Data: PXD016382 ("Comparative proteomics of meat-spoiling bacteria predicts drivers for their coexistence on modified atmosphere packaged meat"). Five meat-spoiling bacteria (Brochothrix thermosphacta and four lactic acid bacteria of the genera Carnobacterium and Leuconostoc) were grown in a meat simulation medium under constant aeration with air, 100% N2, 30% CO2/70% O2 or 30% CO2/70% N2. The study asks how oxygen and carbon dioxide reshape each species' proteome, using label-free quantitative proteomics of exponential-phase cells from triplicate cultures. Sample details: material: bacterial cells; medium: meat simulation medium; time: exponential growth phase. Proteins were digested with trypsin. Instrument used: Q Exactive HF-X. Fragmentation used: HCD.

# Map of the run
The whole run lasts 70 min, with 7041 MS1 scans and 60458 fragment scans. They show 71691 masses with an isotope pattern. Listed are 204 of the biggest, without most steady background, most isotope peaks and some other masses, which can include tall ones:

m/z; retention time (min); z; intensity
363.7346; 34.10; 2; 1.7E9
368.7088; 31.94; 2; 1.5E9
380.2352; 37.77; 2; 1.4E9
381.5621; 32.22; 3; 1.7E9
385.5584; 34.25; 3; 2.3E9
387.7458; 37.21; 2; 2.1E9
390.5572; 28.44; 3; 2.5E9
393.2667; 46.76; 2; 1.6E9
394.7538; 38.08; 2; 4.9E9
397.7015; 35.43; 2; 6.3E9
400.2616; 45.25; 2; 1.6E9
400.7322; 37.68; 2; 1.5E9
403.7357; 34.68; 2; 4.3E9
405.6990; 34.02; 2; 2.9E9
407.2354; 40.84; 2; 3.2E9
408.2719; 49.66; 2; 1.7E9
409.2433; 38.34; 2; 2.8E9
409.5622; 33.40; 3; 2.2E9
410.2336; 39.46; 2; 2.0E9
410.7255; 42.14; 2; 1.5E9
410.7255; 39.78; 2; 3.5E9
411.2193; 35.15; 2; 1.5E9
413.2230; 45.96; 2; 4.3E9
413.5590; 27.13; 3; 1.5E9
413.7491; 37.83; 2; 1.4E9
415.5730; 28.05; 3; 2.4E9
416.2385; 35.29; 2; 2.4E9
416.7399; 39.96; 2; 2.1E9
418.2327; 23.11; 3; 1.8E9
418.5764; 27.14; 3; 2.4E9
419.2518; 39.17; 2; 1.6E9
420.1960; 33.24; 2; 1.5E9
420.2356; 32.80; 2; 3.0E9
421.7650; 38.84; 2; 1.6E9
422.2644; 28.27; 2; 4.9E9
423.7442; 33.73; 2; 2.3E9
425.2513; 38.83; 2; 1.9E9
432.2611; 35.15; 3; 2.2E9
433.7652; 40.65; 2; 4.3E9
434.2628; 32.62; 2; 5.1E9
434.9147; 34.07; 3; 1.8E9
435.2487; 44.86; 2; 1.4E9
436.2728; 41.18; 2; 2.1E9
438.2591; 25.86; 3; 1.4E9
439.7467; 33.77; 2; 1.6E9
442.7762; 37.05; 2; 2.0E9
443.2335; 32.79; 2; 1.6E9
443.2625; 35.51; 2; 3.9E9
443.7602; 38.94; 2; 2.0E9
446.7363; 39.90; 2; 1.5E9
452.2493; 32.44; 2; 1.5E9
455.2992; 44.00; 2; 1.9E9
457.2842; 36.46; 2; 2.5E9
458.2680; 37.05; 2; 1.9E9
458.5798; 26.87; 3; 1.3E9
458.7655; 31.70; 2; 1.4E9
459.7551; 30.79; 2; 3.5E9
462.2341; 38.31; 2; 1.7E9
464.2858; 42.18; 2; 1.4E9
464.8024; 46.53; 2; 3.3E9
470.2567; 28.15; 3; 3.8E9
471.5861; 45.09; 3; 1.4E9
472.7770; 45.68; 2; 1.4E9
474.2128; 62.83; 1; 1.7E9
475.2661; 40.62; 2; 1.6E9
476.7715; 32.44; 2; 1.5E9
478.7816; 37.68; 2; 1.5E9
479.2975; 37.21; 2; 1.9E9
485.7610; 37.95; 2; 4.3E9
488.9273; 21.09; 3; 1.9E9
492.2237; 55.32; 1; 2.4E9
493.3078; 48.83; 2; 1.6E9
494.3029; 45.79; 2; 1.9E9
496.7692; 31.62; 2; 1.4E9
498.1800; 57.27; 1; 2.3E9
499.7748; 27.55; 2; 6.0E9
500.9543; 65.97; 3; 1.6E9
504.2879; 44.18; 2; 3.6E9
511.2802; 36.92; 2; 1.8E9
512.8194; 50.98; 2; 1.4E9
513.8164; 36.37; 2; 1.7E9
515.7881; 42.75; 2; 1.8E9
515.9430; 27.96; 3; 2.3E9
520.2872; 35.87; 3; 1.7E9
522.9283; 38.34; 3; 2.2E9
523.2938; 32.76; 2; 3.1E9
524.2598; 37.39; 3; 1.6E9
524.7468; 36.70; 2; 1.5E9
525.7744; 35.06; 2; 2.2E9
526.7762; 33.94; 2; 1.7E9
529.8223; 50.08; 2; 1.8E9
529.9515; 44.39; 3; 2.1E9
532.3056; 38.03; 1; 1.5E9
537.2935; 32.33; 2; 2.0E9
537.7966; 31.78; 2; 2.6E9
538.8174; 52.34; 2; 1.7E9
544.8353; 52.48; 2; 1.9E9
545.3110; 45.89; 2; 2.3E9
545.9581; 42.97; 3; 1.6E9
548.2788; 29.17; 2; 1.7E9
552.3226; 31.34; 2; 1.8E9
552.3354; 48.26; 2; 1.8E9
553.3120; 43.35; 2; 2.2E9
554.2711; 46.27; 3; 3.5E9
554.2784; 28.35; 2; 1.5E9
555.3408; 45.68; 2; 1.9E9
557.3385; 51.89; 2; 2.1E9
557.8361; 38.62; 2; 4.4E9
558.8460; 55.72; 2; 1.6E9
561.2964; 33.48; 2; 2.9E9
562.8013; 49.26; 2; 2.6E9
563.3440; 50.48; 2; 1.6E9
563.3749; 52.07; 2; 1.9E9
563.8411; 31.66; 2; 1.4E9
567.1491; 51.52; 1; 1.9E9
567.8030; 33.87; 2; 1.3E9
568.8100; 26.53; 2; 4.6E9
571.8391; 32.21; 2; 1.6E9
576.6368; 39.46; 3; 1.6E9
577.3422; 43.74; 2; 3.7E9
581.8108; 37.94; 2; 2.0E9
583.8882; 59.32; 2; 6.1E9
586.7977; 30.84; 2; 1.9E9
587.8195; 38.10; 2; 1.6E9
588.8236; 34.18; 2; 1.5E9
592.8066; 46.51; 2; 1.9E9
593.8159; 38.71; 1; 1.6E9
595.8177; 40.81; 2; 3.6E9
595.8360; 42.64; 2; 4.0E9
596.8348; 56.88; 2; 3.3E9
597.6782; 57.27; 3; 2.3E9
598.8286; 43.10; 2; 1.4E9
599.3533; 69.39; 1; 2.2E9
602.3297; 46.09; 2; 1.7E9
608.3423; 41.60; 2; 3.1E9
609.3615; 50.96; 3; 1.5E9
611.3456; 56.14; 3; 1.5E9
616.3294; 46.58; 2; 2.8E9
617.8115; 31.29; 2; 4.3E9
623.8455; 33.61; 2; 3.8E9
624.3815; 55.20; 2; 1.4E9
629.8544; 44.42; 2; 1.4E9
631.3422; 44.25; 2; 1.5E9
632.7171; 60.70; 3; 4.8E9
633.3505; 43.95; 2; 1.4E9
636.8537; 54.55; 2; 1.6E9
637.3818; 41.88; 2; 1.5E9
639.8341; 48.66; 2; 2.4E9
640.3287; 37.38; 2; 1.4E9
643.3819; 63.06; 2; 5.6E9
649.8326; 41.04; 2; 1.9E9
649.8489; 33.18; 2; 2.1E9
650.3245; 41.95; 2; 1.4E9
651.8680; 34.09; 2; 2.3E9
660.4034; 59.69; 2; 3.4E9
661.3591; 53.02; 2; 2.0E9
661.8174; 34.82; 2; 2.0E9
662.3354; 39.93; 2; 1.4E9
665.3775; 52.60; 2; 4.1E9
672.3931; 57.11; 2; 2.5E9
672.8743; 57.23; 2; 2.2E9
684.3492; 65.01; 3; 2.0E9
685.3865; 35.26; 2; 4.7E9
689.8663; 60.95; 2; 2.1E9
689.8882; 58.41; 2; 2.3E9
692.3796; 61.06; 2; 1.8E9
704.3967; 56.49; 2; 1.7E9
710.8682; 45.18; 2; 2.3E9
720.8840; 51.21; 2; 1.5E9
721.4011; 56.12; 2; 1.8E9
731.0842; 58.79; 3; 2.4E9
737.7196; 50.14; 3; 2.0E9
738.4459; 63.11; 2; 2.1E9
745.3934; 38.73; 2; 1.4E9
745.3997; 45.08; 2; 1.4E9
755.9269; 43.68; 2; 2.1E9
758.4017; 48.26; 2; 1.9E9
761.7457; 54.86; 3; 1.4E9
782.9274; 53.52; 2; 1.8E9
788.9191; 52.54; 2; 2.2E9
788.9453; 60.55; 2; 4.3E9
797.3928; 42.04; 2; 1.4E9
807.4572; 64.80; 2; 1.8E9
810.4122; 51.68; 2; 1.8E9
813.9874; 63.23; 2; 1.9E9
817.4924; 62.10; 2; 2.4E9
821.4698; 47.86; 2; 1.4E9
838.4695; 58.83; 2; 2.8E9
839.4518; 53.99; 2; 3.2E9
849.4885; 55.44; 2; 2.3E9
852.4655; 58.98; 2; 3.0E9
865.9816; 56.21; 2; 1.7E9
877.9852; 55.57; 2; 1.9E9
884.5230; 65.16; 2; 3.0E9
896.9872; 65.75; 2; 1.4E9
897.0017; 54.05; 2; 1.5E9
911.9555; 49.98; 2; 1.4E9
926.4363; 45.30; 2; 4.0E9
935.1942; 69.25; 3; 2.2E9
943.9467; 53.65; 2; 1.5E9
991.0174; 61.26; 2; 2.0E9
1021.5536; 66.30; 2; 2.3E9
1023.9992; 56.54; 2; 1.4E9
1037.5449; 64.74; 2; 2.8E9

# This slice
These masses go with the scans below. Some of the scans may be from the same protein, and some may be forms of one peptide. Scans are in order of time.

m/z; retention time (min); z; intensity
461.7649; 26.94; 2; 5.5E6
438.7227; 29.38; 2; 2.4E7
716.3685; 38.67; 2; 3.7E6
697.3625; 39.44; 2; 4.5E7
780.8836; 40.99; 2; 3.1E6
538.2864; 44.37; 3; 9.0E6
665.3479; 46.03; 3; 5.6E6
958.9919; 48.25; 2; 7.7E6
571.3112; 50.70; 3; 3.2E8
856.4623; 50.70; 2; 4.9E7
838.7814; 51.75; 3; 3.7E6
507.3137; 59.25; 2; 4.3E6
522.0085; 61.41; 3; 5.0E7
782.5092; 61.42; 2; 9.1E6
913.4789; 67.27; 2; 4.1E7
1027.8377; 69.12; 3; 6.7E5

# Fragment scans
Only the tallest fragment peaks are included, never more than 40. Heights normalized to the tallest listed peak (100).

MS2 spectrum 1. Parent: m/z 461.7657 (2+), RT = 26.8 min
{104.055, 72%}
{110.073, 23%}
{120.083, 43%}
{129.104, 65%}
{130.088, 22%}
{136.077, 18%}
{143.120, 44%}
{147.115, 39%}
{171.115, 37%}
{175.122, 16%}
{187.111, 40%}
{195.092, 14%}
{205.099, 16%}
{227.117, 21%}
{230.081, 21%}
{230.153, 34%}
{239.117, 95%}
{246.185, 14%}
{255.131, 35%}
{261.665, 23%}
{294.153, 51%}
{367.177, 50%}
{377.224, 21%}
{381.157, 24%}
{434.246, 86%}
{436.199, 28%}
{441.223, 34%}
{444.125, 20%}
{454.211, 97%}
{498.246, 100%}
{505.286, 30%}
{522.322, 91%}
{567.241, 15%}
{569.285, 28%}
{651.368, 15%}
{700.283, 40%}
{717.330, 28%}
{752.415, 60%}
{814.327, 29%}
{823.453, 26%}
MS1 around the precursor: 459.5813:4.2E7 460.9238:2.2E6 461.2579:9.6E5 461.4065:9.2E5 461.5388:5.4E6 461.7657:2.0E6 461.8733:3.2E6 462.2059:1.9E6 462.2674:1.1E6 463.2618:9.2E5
Peptide call: VATEPHLR
How sure: firm
Annotation: 110.07 (H immonium), 143.12 (a2), 171.12 (b2), 175.12 (y1), 261.67 (y4^2), 522.32 (y4), 651.37 (y5), 752.42 (y6), 823.45 (y7)
Further peaks fit a co-eluting peptide: THQSMDNAGFM[+15.9949]K/3 at m/z 461.54, with 147.12 (y1), 239.12 (b2), 294.15 (y2), 367.18 (b3), 441.22 (y3), 454.21 (b4), 498.25 (y4), 569.29 (y5), 700.28 (b6), 814.33 (b7)

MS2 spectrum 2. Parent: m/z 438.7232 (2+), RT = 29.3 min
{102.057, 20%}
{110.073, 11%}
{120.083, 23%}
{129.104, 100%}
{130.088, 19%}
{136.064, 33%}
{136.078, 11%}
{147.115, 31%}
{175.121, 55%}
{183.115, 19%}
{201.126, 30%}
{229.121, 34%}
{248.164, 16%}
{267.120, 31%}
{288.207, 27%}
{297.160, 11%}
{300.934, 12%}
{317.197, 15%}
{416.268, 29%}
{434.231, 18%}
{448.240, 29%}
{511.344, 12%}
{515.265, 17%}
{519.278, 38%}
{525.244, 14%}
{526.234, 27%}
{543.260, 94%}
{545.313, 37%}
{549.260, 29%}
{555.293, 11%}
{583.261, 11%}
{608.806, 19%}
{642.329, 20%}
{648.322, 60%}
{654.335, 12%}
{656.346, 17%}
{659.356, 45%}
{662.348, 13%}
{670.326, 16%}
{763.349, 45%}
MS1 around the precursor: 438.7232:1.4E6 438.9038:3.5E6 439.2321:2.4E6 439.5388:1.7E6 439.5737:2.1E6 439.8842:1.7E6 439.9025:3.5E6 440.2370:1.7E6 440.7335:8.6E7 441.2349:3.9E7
Peptide call: LDEAMAAR
How sure: firm
Annotation: 102.06 (E immonium), 175.12 (y1), 201.13 (a2), 229.12 (b2), 317.20 (y3), 448.24 (y4), 519.28 (y5), 648.32 (y6), 763.35 (y7)

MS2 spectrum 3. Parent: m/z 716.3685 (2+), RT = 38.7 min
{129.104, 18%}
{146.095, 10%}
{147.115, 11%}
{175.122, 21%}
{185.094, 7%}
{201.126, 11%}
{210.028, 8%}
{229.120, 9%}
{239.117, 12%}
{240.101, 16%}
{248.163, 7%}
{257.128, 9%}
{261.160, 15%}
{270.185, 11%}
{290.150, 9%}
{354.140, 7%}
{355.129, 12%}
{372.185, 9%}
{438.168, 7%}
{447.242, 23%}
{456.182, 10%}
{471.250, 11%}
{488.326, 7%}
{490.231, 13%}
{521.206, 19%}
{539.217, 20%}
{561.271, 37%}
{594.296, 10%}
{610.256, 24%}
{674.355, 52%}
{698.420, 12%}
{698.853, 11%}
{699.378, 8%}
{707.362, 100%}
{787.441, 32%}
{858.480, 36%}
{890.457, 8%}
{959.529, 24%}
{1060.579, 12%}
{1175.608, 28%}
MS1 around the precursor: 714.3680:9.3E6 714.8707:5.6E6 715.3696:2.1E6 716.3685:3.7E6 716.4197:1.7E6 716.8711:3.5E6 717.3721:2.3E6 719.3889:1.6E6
Peptide call: QQDTTAIIAAEDR
How sure: firm
Annotation: 175.12 (y1), 239.12 (b2-H2O), 240.10 (b2-NH3), 257.13 (b2), 290.15 (y2), 355.13 (b3-NH3), 456.18 (b4-NH3), 490.23 (y4), 561.27 (y5), 674.36 (y6), 707.36 (prec-H2O^2), 787.44 (y7), 858.48 (y8), 959.53 (y9), 1060.58 (y10), 1175.61 (y11)

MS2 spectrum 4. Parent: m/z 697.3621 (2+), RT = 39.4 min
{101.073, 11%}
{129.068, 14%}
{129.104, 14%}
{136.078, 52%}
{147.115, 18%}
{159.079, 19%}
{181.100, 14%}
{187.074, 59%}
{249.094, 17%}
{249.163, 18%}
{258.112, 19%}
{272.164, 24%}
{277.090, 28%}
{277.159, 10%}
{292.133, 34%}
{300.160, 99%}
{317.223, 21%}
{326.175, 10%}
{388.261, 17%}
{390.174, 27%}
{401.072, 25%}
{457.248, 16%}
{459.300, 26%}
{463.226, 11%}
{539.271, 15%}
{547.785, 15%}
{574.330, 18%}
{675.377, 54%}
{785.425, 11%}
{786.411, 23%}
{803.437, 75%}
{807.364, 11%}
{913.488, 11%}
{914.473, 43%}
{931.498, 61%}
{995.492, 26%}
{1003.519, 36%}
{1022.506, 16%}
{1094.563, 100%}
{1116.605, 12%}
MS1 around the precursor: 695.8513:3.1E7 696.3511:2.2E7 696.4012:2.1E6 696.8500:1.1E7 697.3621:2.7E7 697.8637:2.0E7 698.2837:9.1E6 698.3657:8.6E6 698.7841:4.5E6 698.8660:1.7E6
Peptide call: DAIYQQTDAAGLK
How sure: firm
Annotation: 101.07 (Q immonium), 129.07 (internal-AG), 129.10 (y1-H2O), 136.08 (Y immonium), 147.12 (y1), 159.08 (a2), 187.07 (b2), 249.16 (internal-IY-CO), 258.11 (internal-DAA), 272.16 (a3), 277.16 (internal-IY), 292.13 (internal-YQ), 300.16 (b3), 317.22 (y3), 388.26 (y4), 457.25 (y9-H2O^2), 459.30 (y5), 463.23 (b4), 539.27 (y10-NH3^2), 547.79 (y10^2), 574.33 (y6), 675.38 (y7), 785.43 (y8-H2O), 786.41 (y8-NH3), 803.44 (y8), 913.49 (y9-H2O), 914.47 (y9-NH3), 931.50 (y9), 1094.56 (y10)

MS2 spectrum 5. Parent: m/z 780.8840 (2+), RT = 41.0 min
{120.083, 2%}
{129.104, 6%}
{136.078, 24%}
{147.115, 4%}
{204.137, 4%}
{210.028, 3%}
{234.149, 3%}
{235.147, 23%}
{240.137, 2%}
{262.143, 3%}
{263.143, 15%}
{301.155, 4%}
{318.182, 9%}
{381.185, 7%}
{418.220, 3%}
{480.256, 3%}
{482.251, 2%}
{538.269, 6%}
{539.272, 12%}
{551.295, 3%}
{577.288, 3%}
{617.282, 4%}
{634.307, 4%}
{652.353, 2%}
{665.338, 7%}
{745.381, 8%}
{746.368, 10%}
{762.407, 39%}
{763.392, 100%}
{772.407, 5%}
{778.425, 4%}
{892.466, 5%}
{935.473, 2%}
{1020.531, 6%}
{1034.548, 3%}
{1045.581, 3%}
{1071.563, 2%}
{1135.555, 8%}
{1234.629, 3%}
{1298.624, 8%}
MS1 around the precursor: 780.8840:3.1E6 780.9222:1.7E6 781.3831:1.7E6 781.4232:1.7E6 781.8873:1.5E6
Peptide call: VYYDGANLNAVM[+15.9949]SK
How sure: firm
Annotation: 129.10 (y1-H2O), 136.08 (Y immonium), 147.12 (y1), 234.15 (y2), 235.15 (a2), 263.14 (b2), 381.19 (y3), 480.26 (y4), 482.25 (y9^2), 551.30 (y5), 665.34 (y6), 778.43 (y7), 892.47 (y8), 1020.53 (y10), 1071.56 (y11-CH4SO), 1135.56 (y11), 1234.63 (y12-CH4SO), 1298.62 (y12)

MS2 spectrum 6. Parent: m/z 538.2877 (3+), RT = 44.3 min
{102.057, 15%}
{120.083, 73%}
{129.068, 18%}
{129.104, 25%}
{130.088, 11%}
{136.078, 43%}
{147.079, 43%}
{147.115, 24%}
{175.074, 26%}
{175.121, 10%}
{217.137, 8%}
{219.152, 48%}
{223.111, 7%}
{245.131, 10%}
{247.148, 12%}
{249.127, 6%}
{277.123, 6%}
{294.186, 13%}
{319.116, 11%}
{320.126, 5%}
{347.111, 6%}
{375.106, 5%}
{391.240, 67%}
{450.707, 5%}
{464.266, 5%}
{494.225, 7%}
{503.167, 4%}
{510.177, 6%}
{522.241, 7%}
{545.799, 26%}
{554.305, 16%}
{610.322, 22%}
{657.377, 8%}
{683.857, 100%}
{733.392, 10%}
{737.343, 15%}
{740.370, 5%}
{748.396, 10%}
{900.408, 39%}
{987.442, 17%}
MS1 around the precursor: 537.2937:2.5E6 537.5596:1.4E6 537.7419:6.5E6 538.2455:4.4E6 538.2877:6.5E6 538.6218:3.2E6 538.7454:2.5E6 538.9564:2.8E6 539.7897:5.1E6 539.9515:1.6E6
Peptide call: FVFEYNRPQSIGR
How sure: firm
Annotation: 102.06 (E immonium), 120.08 (F immonium), 136.08 (Y immonium), 175.12 (y1), 219.15 (a2), 247.15 (b2), 249.13 (internal-FE-CO), 277.12 (internal-FE), 464.27 (y8^2), 545.80 (y9^2), 610.32 (y10^2), 657.38 (y6), 683.86 (y11^2), 733.39 (y12^2)

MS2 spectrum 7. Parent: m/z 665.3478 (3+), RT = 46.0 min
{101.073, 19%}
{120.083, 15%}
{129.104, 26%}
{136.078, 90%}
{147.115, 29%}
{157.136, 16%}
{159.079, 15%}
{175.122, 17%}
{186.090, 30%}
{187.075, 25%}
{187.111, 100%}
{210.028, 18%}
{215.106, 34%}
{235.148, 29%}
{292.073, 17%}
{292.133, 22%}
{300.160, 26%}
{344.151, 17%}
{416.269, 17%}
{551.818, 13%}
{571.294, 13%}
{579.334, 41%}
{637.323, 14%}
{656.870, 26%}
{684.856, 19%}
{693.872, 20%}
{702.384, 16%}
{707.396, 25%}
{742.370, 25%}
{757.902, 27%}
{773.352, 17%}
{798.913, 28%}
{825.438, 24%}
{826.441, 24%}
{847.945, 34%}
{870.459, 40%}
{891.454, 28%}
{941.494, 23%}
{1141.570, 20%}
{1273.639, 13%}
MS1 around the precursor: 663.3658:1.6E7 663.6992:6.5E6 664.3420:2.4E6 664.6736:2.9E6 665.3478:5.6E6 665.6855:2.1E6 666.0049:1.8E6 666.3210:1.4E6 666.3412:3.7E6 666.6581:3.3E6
Compared with scan 4, the neutral mass is about 600.31 Da heavier. Shared peaks include that scan's b2, b3 and y1. Shifted by that mass, divided by the ion's charge: scan 4's y10^2 to 847.95 (y15^2 here).
Peptide call: DAIYQQTDAAGLKELTEK
How sure: tentative
Annotation: 101.07 (Q immonium), 129.10 (y1-H2O), 136.08 (Y immonium), 147.12 (y1), 159.08 (a2), 187.08 (b2), 300.16 (b3), 693.87 (y13-NH3^2), 702.38 (y13^2), 757.90 (y14-NH3^2), 847.95 (y15^2)

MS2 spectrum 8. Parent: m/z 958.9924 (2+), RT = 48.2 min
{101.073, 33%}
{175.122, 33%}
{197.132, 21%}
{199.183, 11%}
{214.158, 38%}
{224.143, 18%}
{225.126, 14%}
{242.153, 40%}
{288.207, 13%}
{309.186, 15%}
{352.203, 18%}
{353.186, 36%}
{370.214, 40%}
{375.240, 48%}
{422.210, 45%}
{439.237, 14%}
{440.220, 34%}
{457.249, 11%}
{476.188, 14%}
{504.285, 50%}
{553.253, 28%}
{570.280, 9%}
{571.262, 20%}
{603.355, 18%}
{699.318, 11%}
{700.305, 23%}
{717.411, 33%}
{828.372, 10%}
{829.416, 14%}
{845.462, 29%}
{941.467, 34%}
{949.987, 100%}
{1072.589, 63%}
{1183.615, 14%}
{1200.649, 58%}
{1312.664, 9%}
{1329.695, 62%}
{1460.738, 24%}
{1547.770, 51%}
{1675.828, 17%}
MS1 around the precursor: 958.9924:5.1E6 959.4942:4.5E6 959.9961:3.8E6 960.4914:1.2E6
Peptide call: QLQSMEQINQNVESLR
How sure: firm
Annotation: 101.07 (a1), 175.12 (y1), 214.16 (a2), 224.14 (b2-H2O), 225.13 (b2-NH3), 242.15 (b2), 288.21 (y2), 352.20 (b3-H2O), 353.19 (b3-NH3), 370.21 (b3), 375.24 (y3), 439.24 (b4-H2O), 440.22 (b4-NH3), 457.25 (b4), 476.19 (internal-QSME), 504.29 (y4), 570.28 (b5-H2O), 571.26 (b5-NH3), 603.36 (y5), 699.32 (b6-H2O), 700.31 (b6-NH3), 828.37 (b7-NH3), 829.42 (y14-H2O^2), 845.46 (y7), 949.99 (prec-H2O^2), 1072.59 (y9), 1183.62 (y10-NH3), 1200.65 (y10), 1312.66 (y11-NH3), 1329.70 (y11), 1460.74 (y12), 1547.77 (y13), 1675.83 (y14)

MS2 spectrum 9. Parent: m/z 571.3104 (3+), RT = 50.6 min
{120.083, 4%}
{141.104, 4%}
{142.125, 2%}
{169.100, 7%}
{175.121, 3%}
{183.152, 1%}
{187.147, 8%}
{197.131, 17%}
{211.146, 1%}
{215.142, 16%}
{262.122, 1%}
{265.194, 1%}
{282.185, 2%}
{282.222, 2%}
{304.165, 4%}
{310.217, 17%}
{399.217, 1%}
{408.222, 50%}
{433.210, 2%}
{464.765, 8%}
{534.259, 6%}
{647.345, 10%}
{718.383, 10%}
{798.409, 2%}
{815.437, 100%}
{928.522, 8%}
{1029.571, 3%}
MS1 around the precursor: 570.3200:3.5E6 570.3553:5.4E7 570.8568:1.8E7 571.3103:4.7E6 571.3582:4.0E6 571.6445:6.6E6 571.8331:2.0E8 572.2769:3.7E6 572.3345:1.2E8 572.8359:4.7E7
Peptide call: LTEKGHDIGLITEER at M+1
How sure: good
Annotation: 175.12 (y1), 187.15 (a2), 197.13 (b2-H2O), 215.14 (b2), 304.17 (y2), 433.21 (y3), 534.26 (y4), 647.35 (y5)

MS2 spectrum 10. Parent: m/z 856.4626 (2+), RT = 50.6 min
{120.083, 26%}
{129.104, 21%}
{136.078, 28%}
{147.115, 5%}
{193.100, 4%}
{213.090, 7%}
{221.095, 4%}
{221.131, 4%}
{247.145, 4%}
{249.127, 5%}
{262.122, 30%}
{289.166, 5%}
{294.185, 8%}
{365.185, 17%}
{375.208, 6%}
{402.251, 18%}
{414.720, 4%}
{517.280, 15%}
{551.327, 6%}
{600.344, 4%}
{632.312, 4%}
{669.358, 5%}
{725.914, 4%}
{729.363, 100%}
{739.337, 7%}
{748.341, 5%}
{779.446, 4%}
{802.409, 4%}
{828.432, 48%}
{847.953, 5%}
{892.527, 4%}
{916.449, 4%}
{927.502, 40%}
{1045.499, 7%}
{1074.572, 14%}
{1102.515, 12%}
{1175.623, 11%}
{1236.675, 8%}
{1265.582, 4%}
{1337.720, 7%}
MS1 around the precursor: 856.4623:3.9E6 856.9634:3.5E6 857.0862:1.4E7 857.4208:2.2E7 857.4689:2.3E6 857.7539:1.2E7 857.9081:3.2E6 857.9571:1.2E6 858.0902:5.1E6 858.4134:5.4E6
Peptide call: FNLTSQEILDKEFK
How sure: good
Annotation: 120.08 (F immonium), 129.10 (y1-H2O), 147.12 (y1), 262.12 (b2), 294.19 (y2), 375.21 (b3), 551.33 (y4), 669.36 (y11^2), 779.45 (y6), 847.95 (prec-NH3^2), 892.53 (y7), 916.45 (b8-NH3), 1236.68 (y10), 1337.72 (y11)
Further peaks fit a co-eluting peptide: GALKTESDNEGYETFVVPDDIGGR/3 at m/z 857.09, with 289.17 (y3), 402.25 (y4), 517.28 (y5), 600.34 (b6), 632.31 (y6), 729.36 (y7), 802.41 (b8), 828.43 (y8), 927.50 (y9), 1045.50 (b10), 1074.57 (y10), 1102.52 (b11), 1175.62 (y11), 1265.58 (b12)

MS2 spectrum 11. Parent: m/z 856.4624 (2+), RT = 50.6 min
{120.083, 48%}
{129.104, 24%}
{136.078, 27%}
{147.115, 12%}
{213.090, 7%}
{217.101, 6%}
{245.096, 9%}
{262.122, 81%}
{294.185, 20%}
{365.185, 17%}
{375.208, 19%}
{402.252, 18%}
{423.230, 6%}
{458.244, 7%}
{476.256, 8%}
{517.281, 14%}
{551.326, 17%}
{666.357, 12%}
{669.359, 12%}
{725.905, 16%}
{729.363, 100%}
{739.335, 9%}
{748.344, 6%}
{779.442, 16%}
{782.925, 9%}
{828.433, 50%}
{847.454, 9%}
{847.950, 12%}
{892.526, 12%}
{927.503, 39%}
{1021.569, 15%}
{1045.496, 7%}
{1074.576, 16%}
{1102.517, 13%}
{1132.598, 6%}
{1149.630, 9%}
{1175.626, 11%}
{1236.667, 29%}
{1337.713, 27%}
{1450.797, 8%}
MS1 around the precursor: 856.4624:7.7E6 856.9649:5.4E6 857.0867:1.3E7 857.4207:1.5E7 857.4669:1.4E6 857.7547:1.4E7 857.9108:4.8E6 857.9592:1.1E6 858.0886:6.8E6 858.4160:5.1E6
Same precursor as scan 10 and at about the same time. Recurring here: scan 10's y1, y2, y4, y6, y7, y10, y11 and y11^2.
Peptide call: FNLTSQEILDKEFK
How sure: firm
Annotation: 120.08 (F immonium), 129.10 (y1-H2O), 147.12 (y1), 245.10 (b2-NH3), 262.12 (b2), 294.19 (y2), 375.21 (b3), 423.23 (y3), 458.24 (b4-H2O), 476.26 (b4), 551.33 (y4), 666.36 (y5), 669.36 (y11^2), 725.91 (y12^2), 779.44 (y6), 782.93 (y13^2), 847.45 (prec-H2O^2), 847.95 (prec-NH3^2), 892.53 (y7), 1021.57 (y8), 1132.60 (y9-NH3), 1149.63 (y9), 1236.67 (y10), 1337.71 (y11), 1450.80 (y12)
Further peaks fit a co-eluting peptide: GALKTESDNEGYETFVVPDDIGGR/3 at m/z 857.09, with 402.25 (y4), 517.28 (y5), 729.36 (y7), 828.43 (y8), 927.50 (y9), 1045.50 (b10), 1074.58 (y10), 1102.52 (b11), 1175.63 (y11)

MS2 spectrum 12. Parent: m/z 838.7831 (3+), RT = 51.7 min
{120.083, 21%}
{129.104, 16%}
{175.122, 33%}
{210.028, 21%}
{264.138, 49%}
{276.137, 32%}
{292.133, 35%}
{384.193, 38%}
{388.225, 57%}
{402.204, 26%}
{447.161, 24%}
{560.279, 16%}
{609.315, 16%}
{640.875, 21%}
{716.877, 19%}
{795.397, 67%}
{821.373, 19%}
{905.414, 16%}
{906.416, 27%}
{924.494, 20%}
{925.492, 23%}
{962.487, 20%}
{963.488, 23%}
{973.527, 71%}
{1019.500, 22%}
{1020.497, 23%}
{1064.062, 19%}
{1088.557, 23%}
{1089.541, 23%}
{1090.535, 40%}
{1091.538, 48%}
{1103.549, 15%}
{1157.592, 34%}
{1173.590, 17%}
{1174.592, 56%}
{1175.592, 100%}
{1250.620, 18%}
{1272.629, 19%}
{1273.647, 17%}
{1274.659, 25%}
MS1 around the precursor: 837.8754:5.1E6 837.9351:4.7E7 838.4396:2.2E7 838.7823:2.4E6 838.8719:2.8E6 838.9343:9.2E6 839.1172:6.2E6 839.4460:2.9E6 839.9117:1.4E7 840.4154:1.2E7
Peptide call: FQLAGHRPIFLMGGATGSIGDPSGK
How sure: tentative
Annotation: 120.08 (F immonium), 129.10 (y1-H2O), 276.14 (b2), 388.23 (y4), 560.28 (y6), 640.88 (b11^2), 1064.06 (b21^2), 1103.55 (y13)

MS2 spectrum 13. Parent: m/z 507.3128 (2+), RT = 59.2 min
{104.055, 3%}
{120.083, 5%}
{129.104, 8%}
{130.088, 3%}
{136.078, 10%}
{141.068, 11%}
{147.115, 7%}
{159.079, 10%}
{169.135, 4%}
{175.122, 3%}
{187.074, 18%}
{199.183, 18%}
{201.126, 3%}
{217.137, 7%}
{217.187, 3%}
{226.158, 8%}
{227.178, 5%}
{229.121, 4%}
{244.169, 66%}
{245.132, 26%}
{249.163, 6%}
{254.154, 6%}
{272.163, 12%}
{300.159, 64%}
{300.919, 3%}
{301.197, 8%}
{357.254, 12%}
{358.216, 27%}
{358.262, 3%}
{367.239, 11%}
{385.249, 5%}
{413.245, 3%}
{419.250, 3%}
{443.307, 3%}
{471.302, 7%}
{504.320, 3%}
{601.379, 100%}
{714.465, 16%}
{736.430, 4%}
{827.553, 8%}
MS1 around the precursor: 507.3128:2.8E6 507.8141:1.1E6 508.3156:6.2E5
Peptide call: ADLIPFLPK
How sure: firm
Annotation: 120.08 (F immonium), 129.10 (y1-H2O), 130.09 (y1-NH3), 147.12 (y1), 159.08 (a2), 187.07 (b2), 199.18 (internal-LI-CO), 201.13 (internal-DL-CO), 217.14 (internal-PF-CO), 226.16 (y2-H2O), 227.18 (internal-LI), 229.12 (internal-DL), 244.17 (y2), 245.13 (internal-PF), 272.16 (a3), 300.16 (b3), 301.20 (y5^2), 357.25 (y3), 358.22 (internal-IPF), 385.25 (a4), 413.25 (b4), 471.30 (internal-LIPF), 504.32 (y4), 601.38 (y5), 714.47 (y6), 827.55 (y7)

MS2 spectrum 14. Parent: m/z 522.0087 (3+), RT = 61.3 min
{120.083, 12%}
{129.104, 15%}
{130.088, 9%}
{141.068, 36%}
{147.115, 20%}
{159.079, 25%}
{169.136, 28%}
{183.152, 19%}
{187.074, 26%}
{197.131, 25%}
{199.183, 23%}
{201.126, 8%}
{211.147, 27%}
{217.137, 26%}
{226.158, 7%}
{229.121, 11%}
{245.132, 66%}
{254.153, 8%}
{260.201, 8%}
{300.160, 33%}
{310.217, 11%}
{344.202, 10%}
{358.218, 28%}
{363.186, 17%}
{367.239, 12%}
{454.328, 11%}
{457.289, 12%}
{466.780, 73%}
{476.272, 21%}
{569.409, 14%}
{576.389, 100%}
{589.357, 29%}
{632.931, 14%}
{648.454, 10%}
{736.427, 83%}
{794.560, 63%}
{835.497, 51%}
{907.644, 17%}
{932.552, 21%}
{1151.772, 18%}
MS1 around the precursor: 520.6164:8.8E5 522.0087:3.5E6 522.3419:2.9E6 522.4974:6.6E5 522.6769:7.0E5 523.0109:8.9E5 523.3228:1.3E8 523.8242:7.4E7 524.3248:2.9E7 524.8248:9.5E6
Compared with scan 13, this peptide measures about 550.39 Da heavier. Shared peaks include that scan's b2, b3 and y1. Moved by the same mass, divided by the ion's charge: scan 13's y2 to 794.56 (y7 here), y3 to 907.64 (y8 here), y5 to 1151.77 (y10 here), y5^2 to 576.39 (y10^2 here).
Peptide call: ADLIPFLPKPVLLK
How sure: firm
Annotation: 120.08 (F immonium), 129.10 (y1-H2O), 130.09 (y1-NH3), 147.12 (y1), 159.08 (a2), 187.07 (b2), 260.20 (y2), 300.16 (b3), 310.22 (internal-PVL), 358.22 (internal-IPF), 454.33 (y8^2), 569.41 (y5), 576.39 (y10^2), 632.93 (y11^2), 648.45 (internal-PKPVLL), 794.56 (y7), 907.64 (y8), 1151.77 (y10)

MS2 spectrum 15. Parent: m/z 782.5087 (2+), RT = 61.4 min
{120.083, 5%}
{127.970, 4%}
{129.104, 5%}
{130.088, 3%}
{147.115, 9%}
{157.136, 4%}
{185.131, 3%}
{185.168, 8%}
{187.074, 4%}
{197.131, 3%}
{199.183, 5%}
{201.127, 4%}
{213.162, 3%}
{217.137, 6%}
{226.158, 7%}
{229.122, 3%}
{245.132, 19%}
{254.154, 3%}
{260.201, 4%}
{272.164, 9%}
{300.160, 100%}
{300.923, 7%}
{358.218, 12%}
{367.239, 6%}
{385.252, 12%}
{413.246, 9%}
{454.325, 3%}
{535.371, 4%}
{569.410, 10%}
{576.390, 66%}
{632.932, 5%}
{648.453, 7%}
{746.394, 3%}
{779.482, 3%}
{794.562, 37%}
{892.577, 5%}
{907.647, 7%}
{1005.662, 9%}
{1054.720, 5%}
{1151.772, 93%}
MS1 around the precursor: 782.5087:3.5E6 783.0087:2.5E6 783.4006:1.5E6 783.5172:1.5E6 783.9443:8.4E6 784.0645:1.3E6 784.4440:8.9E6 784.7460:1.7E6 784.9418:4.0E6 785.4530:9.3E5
Same neutral mass as scan 14, at another charge and at about the same time. The peaks in common include that scan's y2, y5, y7, y8, y8^2, y10, y10^2 and y11^2.
Peptide call: ADLIPFLPKPVLLK
How sure: firm
Annotation: 120.08 (F immonium), 129.10 (y1-H2O), 130.09 (y1-NH3), 147.12 (y1), 185.17 (internal-VL-CO), 187.07 (b2), 197.13 (internal-PV), 201.13 (internal-DL-CO), 213.16 (internal-VL), 217.14 (internal-PF-CO), 226.16 (internal-PK), 229.12 (internal-DL), 245.13 (internal-PF), 260.20 (y2), 272.16 (a3), 300.16 (b3), 358.22 (internal-IPF), 385.25 (a4), 413.25 (b4), 454.33 (y8^2), 535.37 (internal-PKPVL), 569.41 (y5), 576.39 (y10^2), 632.93 (y11^2), 648.45 (internal-PKPVLL), 794.56 (y7), 907.65 (y8), 1054.72 (y9), 1151.77 (y10)

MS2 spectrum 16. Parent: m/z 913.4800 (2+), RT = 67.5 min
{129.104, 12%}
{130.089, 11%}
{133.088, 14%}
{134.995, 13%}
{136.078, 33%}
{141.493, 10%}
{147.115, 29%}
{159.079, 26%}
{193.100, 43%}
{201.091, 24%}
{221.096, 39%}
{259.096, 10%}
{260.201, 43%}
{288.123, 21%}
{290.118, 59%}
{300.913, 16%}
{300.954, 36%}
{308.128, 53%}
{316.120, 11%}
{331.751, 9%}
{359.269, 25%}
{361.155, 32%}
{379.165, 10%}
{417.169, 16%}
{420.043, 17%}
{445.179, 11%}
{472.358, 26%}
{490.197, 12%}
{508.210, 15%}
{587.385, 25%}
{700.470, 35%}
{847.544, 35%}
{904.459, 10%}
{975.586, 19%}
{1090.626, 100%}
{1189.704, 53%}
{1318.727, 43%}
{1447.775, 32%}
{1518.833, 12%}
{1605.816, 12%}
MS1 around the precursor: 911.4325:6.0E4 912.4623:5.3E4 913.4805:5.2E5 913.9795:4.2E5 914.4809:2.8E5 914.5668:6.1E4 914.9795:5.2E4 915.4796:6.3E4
Peptide call: GYSAEEVDQFLDLVIK
How sure: firm
Annotation: 129.10 (y1-H2O), 130.09 (y1-NH3), 136.08 (Y immonium), 147.12 (y1), 159.08 (internal-SA), 193.10 (a2), 201.09 (internal-AE), 221.10 (b2), 259.10 (internal-EE), 260.20 (y2), 288.12 (internal-SAE), 290.12 (b3-H2O), 308.13 (b3), 359.27 (y3), 361.16 (b4-H2O), 379.17 (b4), 417.17 (internal-SAEE), 472.36 (y4), 490.20 (b5-H2O), 508.21 (b5), 587.39 (y5), 700.47 (y6), 847.54 (y7), 904.46 (prec-H2O^2), 975.59 (y8), 1090.63 (y9), 1189.70 (y10), 1318.73 (y11), 1447.78 (y12), 1518.83 (y13)

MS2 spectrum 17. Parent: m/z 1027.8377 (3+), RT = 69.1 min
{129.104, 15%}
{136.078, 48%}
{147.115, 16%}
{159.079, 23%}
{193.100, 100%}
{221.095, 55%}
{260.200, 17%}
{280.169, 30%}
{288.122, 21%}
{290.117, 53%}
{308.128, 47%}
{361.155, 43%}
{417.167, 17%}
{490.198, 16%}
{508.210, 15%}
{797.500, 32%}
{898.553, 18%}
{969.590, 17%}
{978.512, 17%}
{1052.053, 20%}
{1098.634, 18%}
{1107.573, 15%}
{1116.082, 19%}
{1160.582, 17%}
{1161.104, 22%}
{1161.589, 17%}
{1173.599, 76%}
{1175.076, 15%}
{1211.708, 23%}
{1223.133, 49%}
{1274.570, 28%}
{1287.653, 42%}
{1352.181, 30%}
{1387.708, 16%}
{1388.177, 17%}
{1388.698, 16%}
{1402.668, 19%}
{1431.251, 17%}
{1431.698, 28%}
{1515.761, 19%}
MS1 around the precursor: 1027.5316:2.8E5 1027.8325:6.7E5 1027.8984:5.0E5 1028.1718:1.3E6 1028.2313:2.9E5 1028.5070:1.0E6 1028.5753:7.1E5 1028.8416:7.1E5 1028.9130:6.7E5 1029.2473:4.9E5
Against scan 16, the neutral mass is about 1255.55 Da heavier. The peaks in common include that scan's b2, b3, b5, y1 and y2.
Peptide call: GYSAEEVDQFLDLVIKDYNTYNDEIK
How sure: firm
Annotation: 129.10 (y1-H2O), 136.08 (Y immonium), 147.12 (y1), 159.08 (internal-SA), 193.10 (a2), 221.10 (b2), 260.20 (y2), 288.12 (internal-SAE), 290.12 (b3-H2O), 308.13 (b3), 361.16 (b4-H2O), 417.17 (internal-SAEE), 490.20 (b5-H2O), 508.21 (b5), 978.51 (y16^2), 1052.05 (y17^2), 1107.57 (y18-NH3^2), 1116.08 (y18^2), 1173.60 (y19^2), 1223.13 (y20^2), 1274.57 (y10), 1287.65 (y21^2), 1352.18 (y22^2), 1402.67 (y11), 1515.76 (y12)

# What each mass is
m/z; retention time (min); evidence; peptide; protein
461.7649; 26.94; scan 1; VATEPHLR; tyrS
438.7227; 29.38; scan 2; LDEAMAAR; gcvPB
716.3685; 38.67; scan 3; QQDTTAIIAAEDR; tyrS
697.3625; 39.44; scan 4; DAIYQQTDAAGLK; tyrS
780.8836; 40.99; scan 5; VYYDGANLNAVM[+15.9949]SK; gcvPB
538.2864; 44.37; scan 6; FVFEYNRPQSIGR; gcvPB
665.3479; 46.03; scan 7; DAIYQQTDAAGLKELTEK (uncertain); tyrS, if the peptide is right
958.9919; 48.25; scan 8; QLQSMEQINQNVESLR; tyrS
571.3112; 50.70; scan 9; LTEKGHDIGLITEER at M+1; -
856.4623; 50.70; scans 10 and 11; FNLTSQEILDKEFK; gpsB
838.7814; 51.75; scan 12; FQLAGHRPIFLMGGATGSIGDPSGK (uncertain); tyrS, if the peptide is right
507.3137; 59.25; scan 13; ADLIPFLPK; gcvPB
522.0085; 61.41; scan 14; ADLIPFLPKPVLLK; gcvPB
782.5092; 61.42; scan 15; ADLIPFLPKPVLLK; gcvPB
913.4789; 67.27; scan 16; GYSAEEVDQFLDLVIK; gpsB
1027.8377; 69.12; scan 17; GYSAEEVDQFLDLVIKDYNTYNDEIK; gpsB

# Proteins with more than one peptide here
- Scans 1, 3, 4 and 8: 4 peptides of Tyrosine--tRNA ligase (tyrS, A0A1D2LXI2). These scans cover residues 11-23, 87-102, 285-292 and 387-399 of its 420 residues. Scans 7 and 12 may belong here too.
- Scans 2, 5, 6, 13, 14 and 15: 5 peptides of Probable glycine dehydrogenase (decarboxylating) subunit 2 (gcvPB, A0A2X0QD22). These scans cover residues 243-256, 293-306, 311-323 and 470-477 of its 486 residues.
- Scans 10, 11, 16 and 17: 3 peptides of Cell division protein (gpsB, A0A1D2KLB5). These scans cover residues 6-19 and 24-49 of its 104 residues.